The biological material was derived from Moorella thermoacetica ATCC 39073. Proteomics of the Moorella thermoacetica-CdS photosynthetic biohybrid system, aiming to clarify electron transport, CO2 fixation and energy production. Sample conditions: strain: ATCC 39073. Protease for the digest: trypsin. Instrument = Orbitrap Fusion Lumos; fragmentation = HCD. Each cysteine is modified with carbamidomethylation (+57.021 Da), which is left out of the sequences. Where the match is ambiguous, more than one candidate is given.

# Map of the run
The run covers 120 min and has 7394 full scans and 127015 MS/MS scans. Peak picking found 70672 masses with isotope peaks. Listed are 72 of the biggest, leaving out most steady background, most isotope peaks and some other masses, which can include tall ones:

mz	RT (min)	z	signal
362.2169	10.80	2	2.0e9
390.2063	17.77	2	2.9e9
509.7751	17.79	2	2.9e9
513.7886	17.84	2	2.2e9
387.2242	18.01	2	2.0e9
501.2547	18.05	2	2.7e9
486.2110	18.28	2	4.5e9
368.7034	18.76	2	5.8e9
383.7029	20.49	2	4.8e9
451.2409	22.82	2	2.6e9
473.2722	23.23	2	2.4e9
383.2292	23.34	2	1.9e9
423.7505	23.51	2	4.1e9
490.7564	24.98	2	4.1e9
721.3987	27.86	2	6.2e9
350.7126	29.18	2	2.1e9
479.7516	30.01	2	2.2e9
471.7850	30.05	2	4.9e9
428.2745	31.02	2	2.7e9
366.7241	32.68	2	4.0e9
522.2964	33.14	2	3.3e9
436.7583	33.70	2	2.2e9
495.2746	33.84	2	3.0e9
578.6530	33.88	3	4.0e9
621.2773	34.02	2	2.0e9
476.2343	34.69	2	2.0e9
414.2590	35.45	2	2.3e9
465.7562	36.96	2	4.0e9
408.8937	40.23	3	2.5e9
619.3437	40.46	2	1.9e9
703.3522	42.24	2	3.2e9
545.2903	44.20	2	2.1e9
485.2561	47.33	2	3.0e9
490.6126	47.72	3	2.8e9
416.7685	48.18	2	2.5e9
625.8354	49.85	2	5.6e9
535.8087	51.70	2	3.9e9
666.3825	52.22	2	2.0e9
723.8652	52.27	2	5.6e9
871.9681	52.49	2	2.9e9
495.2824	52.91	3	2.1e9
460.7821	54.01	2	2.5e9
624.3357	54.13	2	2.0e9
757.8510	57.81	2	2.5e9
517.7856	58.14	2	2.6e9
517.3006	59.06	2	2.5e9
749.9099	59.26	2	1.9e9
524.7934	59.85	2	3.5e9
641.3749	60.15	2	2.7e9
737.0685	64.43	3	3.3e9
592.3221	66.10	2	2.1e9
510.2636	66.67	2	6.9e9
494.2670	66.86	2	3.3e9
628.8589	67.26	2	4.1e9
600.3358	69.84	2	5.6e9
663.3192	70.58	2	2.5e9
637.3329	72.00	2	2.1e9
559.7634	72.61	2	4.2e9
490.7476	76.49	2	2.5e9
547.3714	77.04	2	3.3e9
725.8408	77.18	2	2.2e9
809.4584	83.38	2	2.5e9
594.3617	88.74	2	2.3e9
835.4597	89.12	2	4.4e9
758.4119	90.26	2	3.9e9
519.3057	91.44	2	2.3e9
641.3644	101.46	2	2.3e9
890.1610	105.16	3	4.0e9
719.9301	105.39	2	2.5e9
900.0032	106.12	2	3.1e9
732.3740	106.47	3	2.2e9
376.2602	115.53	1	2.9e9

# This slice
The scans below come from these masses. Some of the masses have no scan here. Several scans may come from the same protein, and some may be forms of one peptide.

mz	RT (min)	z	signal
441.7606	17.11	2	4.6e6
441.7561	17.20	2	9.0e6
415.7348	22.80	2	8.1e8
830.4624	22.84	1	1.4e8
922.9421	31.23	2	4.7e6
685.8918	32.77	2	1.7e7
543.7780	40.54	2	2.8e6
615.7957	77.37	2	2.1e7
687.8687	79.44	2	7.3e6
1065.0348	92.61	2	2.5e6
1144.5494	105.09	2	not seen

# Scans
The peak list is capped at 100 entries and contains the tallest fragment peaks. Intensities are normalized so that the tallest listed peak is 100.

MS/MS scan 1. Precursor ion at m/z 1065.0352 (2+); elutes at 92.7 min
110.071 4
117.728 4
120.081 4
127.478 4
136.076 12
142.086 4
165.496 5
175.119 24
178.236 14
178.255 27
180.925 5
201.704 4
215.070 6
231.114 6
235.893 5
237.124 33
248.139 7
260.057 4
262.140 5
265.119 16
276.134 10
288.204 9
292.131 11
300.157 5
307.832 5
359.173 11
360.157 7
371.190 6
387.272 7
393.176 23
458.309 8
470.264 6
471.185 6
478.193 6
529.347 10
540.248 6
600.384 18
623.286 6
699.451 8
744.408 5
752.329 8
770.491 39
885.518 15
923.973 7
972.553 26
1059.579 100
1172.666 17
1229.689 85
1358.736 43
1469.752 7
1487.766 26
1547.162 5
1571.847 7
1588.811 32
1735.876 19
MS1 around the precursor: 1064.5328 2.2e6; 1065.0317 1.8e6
Assigned peaks: y1 +R = 175.119, y2 +I = 288.204, y3 +V = 387.272, y4 +A = 458.309, y5 +A = 529.347, y6 +A = 600.384, y7 +V = 699.451, y8 +A = 770.491, y9 +D = 885.518, y10 +S = 972.553, y11 +S = 1059.579, y12 +I = 1172.666, y13 +G = 1229.689, y14 +E = 1358.736, y15 +E = 1487.766, y16 +T = 1588.811, y17 +F = 1735.876, b2 +TY = 265.119, b3 +Q = 393.176, b4 +F = 540.248, y15-H2O = 1469.752, y18-NH3 2+ = 923.973, b5-H2O = 623.286, b6-H2O = 752.329, a2 = 237.124, internal-QF-CO = 248.139, internal-QF = 276.134, internal-YQ = 292.131, internal-EGI = 300.157, imm. F = 120.081, imm. Y = 136.076
What it could be:
1. TYQFTEEGISSDAVAAAVIR isolated at M+1 99%

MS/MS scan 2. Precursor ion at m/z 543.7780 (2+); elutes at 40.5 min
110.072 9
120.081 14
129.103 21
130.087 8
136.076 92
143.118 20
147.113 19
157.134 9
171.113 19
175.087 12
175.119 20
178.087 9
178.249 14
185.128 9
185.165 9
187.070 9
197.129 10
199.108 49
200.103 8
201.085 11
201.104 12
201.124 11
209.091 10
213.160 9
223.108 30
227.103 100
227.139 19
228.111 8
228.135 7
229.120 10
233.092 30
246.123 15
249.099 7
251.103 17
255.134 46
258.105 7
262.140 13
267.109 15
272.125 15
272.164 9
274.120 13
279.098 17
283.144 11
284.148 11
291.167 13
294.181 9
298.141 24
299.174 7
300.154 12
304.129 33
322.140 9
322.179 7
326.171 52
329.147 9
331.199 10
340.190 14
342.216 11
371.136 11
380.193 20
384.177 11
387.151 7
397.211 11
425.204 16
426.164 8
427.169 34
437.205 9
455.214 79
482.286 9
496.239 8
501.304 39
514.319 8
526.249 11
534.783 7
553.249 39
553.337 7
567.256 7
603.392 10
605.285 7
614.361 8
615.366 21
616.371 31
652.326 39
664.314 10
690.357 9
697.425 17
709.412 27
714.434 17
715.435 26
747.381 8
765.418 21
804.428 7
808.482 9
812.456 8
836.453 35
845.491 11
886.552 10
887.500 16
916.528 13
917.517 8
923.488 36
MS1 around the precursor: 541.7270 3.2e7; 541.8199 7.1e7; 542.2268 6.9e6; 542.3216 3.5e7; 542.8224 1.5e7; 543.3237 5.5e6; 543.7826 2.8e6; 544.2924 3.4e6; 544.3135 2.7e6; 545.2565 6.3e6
Assigned peaks: y1 +K = 147.113, y2 +D = 262.140, y3 +Y = 425.204, y4 +A = 496.239, y6 +VG = 652.326, y7 +L = 765.418, y8 +A = 836.453, y9 +S = 923.488, b2 +YS = 251.103, b3 +A = 322.140, y1-H2O = 129.103, y1-NH3 = 130.087, b2-H2O = 233.092, b3-H2O = 304.129, a2 = 223.108, internal-VGA = 228.135, imm. Y = 136.076
What it could be:
1. YSALVGAYDK 99%

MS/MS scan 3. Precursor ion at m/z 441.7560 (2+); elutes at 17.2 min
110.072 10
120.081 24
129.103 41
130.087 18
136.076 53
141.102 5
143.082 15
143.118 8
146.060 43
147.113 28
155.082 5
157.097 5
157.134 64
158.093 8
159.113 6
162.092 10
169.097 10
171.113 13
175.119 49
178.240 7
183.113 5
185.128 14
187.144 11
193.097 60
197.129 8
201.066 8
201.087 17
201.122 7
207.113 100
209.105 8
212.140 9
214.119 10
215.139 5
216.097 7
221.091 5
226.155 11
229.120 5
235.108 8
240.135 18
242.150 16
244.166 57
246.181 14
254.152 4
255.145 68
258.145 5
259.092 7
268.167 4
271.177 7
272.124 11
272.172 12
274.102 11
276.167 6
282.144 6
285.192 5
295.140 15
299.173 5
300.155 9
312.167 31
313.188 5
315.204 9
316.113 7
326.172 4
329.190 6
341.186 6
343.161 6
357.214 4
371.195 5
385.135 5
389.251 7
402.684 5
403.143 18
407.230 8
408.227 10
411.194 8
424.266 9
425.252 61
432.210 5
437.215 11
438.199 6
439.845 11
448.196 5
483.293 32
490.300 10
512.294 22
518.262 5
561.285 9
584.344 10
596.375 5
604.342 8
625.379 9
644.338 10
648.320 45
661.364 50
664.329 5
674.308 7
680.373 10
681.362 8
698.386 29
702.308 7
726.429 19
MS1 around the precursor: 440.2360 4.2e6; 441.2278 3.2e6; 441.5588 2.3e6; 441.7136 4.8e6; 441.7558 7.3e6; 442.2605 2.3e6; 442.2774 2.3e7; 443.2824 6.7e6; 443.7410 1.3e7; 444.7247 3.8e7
Assigned peaks: y1 +K = 147.113, y2 +P = 244.166, y3 +A = 315.204, y5 +PA = 483.293, y5 2+ = 242.150, y6 +T = 584.344, y7 +N = 698.386, b2 +AL = 185.128, b3 +N = 299.173, y1-H2O = 129.103, y1-NH3 = 130.087, y2-H2O = 226.155, y7-H2O = 680.373, y7-NH3 = 681.362, y7-NH3 2+ = 341.186, b3-NH3 = 282.144, a2 = 157.134, a3 = 271.177, internal-PAA = 240.135
What it could be:
1. ALNTPAAPK 99%
Probable second peptide in the scan: GYGNTITR/2 at m/z 441.23, with y1 = 175.119, b2 = 221.091, y2 = 276.167, y3 = 389.251, y4 = 490.300, y5 = 604.342, y6 = 661.364

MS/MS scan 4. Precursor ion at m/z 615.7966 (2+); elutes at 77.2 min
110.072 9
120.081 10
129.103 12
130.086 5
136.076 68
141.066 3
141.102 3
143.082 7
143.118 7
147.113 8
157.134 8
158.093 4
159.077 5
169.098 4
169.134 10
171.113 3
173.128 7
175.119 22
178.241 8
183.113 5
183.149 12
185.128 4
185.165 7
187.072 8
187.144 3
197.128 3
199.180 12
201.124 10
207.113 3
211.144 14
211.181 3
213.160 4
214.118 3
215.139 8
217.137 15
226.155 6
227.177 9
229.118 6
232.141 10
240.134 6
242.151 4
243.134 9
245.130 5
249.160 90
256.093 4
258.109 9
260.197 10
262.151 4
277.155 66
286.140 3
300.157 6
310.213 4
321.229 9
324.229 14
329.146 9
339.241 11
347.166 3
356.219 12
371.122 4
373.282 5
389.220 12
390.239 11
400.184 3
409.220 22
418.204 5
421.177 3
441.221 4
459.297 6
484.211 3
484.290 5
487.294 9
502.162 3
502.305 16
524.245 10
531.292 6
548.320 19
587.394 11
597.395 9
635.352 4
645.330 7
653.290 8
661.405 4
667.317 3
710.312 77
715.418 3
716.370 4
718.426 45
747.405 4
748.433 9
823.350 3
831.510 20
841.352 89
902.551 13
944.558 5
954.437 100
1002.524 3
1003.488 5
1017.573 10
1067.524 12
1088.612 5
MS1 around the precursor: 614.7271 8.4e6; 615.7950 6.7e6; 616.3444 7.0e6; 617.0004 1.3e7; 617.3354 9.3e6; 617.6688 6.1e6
Assigned peaks: y1 +R = 175.119, y2 +S = 262.151, y3 +F = 409.220, y4 +D = 524.245, y5 +E = 653.290, y6 +G = 710.312, y7 +M = 841.352, y7 2+ = 421.177, y8 +L = 954.437, y9 +L = 1067.524, b2 +YL = 277.155, b3 +L = 390.239, y1-NH3 = 158.093, a2 = 249.160, internal-GE-CO = 159.077, internal-GE = 187.072, internal-LL-CO = 199.180, internal-LM-CO = 217.137, internal-LL = 227.177, internal-LM = 245.130, imm. F = 120.081, imm. Y = 136.076
What it could be:
1. YLLMGEDFSR 99%
Probable second peptide in the scan: AAADALGLPLYR/2 at m/z 615.85, with b2 = 143.082, b3 = 214.118, b4 = 329.146, b5 = 400.184, y4 = 548.320, y5 = 661.405, y6 = 718.426, y7 = 831.510, y8 = 902.551, y9 = 1017.573, y10 = 1088.612

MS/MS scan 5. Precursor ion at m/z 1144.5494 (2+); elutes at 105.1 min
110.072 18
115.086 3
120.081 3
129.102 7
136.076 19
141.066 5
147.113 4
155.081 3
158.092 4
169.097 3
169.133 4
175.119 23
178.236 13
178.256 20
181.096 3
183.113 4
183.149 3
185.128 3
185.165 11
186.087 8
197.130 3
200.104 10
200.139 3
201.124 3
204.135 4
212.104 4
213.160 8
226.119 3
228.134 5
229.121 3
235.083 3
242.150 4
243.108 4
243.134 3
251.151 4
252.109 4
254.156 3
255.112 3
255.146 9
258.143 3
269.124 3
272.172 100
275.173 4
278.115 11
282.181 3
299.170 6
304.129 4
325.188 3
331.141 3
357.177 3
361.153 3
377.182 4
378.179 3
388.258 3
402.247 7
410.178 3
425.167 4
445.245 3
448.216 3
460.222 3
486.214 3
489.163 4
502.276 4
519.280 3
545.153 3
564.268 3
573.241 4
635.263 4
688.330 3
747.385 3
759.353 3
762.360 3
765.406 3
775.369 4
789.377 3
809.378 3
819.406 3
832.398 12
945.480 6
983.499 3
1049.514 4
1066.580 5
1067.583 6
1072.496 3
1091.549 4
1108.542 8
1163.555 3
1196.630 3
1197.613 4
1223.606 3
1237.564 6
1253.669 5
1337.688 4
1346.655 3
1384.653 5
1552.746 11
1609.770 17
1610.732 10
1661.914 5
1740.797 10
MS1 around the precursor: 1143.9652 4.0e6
Assigned peaks: y1 +R = 175.119, y3 +NL = 402.247, y8 = 775.369, y10 +IG = 945.480, y11 +Y = 1108.542, y12 +E = 1237.564, y13 +F = 1384.653, y15 +PA = 1552.746, y16 +G = 1609.770, y17 +M = 1740.797, b4 = 448.216, b8 = 832.398, y1-NH3 = 158.092, internal-GPA = 226.119, internal-IGG = 228.134, internal-YNV = 377.182, imm. F = 120.081, imm. Y = 136.076
What it could be:
1. GLYNVMGPAFEYIGGGSGDNLR isolated at M+1 98%

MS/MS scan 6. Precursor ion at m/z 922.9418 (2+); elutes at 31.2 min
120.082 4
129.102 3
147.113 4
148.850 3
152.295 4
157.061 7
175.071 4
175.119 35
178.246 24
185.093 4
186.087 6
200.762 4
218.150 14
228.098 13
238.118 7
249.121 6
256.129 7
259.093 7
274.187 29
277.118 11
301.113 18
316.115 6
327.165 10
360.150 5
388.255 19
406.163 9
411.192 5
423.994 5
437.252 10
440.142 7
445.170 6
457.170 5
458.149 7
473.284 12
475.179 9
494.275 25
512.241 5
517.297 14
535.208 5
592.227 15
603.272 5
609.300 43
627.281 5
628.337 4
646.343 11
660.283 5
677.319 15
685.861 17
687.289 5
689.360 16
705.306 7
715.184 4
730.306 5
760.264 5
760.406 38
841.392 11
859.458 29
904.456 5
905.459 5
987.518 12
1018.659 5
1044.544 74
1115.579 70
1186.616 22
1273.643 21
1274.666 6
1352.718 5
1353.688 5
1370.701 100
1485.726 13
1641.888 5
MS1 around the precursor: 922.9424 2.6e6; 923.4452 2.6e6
Assigned peaks: y1 +R = 175.119, y2 +V = 274.187, y4 +QA = 473.284, y6 +SE = 689.360, y7 +A = 760.406, y8 +V = 859.458, y9 +Q = 987.518, y10 +G = 1044.544, y11 +A = 1115.579, y12 +A = 1186.616, y13 +S = 1273.643, y14 +P = 1370.701, y14 2+ = 685.861, y15 +D = 1485.726, b2 +SS = 175.071, b4 +AN = 360.150, b5 +D = 475.179, b8 +PSA = 730.306, y14-NH3 = 1353.688, b2-H2O = 157.061, b3-H2O = 228.098, b5-H2O = 457.170, b5-NH3 = 458.149, internal-PS = 185.093, internal-AN = 186.087, internal-PSA-H2O = 238.118, internal-PSA = 256.129, internal-AND = 301.113, internal-PSAA = 327.165
What it could be:
1. SSANDPSAAGQVASEQAVR 99%

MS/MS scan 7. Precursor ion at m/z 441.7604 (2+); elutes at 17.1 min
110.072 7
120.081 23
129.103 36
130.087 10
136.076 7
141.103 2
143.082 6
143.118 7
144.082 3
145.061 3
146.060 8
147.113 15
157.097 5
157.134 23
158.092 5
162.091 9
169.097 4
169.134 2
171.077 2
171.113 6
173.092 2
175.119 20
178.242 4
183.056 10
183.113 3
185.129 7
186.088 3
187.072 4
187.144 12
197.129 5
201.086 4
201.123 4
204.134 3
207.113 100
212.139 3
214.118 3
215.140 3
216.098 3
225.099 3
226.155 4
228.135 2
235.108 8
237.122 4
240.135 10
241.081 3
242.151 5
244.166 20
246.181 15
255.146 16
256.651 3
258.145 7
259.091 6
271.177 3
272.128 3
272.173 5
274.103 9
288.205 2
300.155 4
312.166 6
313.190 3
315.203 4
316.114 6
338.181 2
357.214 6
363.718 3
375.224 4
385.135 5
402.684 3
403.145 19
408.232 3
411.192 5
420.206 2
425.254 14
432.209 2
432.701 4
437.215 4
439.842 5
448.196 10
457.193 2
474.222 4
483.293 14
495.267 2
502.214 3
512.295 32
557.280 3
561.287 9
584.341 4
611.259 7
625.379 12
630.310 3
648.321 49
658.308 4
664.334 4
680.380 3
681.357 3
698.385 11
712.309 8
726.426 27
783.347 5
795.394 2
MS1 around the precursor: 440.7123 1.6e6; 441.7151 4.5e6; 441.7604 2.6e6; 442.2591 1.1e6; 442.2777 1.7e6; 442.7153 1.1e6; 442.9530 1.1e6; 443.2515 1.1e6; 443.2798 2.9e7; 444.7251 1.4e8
Same precursor as scan 3 and at about the same time. Recurring here: scan 3's b2, y1, y2, y3, y5, y5 2+, y6 and y7.
Assigned peaks: y1 +K = 147.113, y2 +P = 244.166, y3 +A = 315.203, y5 +PA = 483.293, y5 2+ = 242.151, y6 +T = 584.341, y7 +N = 698.385, b2 +AL = 185.129, y1-H2O = 129.103, y1-NH3 = 130.087, y2-H2O = 226.155, y7-H2O = 680.380, y7-NH3 = 681.357, a2 = 157.134, a3 = 271.177
What it could be:
1. ALNTPAAPK 90%

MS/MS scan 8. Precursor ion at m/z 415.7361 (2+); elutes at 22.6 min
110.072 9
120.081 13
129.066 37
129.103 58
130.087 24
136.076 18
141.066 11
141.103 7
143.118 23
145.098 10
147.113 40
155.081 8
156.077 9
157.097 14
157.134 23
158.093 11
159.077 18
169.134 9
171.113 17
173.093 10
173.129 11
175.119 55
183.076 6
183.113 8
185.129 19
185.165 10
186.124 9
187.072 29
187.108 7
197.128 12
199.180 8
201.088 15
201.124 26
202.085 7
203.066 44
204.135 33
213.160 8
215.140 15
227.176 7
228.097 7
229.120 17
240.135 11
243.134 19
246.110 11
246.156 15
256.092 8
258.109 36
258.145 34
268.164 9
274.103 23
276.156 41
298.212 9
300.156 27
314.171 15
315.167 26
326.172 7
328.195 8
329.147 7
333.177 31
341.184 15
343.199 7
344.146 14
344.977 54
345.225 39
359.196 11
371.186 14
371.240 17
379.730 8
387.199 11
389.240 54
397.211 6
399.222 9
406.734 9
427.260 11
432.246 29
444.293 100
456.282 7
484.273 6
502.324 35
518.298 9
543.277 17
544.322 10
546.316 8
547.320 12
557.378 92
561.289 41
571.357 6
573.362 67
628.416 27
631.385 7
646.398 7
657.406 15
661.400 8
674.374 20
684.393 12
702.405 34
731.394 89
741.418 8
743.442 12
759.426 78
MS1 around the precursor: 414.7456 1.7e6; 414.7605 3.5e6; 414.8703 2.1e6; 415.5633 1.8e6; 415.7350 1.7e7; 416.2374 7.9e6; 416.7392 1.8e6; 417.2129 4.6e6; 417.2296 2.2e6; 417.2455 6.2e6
Assigned peaks: y1 +K = 147.113, y2 +E = 276.156, y3 +L = 389.240, y4 +L = 502.324, y5 +A = 573.362, y6 +E = 702.405, y7 +G = 759.426, b2 +AG = 129.066, b3 +E = 258.109, b4 +A = 329.147, y1-H2O = 129.103, y1-NH3 = 130.087, y2-H2O = 258.145, y6-H2O = 684.393, y7-H2O = 741.418, precursor-H2O 2+ = 406.734, internal-ALL = 298.212, internal-EAL = 314.171
What it could be:
1. AGEALLEK 99%

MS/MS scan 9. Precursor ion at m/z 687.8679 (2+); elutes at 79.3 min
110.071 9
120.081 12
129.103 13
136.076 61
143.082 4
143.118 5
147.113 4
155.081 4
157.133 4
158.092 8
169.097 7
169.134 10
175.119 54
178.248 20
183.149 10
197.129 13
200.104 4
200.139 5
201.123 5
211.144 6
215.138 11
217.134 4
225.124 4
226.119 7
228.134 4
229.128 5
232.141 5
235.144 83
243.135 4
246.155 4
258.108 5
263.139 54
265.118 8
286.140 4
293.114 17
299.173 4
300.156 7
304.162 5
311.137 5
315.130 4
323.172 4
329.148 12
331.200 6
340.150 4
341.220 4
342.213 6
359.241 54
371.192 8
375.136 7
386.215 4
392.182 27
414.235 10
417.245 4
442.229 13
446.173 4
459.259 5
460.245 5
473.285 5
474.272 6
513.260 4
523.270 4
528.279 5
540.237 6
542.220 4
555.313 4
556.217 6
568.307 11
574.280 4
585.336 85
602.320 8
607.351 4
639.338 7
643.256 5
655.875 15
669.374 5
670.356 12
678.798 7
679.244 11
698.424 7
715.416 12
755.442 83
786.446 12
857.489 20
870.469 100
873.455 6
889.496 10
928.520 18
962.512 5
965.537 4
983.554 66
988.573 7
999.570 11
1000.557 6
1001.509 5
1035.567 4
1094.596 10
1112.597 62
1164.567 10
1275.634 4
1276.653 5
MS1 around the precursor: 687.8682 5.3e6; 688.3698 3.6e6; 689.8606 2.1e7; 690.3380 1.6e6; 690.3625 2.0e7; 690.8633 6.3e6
Assigned peaks: y1 +R = 175.119, y2 +E = 304.162, y3 +L = 417.245, y5 +PA = 585.336, y6 +L = 698.424, y7 +G = 755.442, y8 +D = 870.469, y9 +I = 983.554, y10 +E = 1112.597, b2 +VY = 263.139, b3 +E = 392.182, y1-NH3 = 158.092, y5-NH3 = 568.307, y9-H2O = 965.537, a2 = 235.144, internal-PA = 169.097, internal-LP-CO = 183.149, internal-LP = 211.144, internal-EI-CO = 215.138, internal-EI-H2O = 225.124, internal-EI = 243.135, internal-YE-CO = 265.118, internal-IDG = 286.140, internal-YE = 293.114, imm. Y = 136.076
What it could be:
1. VYEIDGLPALER 99%
Probable second peptide in the scan: MDQAAAAIEAAVGR/2 at m/z 687.34, with y2 = 232.141, b3 = 375.136, b4 = 446.173, y5 = 473.285, y7 = 715.416, y8 = 786.446, y9 = 857.489, y10 = 928.520

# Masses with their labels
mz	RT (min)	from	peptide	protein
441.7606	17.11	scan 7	ALNTPAAPK	FIST N domain protein (Q2RKM9)
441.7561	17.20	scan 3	ALNTPAAPK	FIST N domain protein (Q2RKM9)
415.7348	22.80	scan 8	AGEALLEK	FIST N domain protein (Q2RKM9)
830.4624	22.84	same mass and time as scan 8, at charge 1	AGEALLEK	FIST N domain protein (Q2RKM9)
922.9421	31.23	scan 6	SSANDPSAAGQVASEQAVR	FIST N domain protein (Q2RKM9)
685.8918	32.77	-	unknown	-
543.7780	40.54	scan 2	YSALVGAYDK	FIST N domain protein (Q2RKM9)
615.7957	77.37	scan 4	YLLMGEDFSR	FIST N domain protein (Q2RKM9)
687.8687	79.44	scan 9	VYEIDGLPALER	FIST N domain protein (Q2RKM9)
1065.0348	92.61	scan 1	TYQFTEEGISSDAVAAAVIR isolated at M+1	FIST N domain protein (Q2RKM9)
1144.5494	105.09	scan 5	GLYNVMGPAFEYIGGGSGDNLR isolated at M+1	FIST N domain protein (Q2RKM9)

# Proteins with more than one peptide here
- Scans 1, 2, 3, 4, 5, 6, 7, 8 and 9: 8 peptides of FIST N domain protein (Moth_0690, Q2RKM9). These scans cover residues 8-26, 110-117, 142-163, 167-186, 215-236, 304-312 and 323-332 of its 376 residues.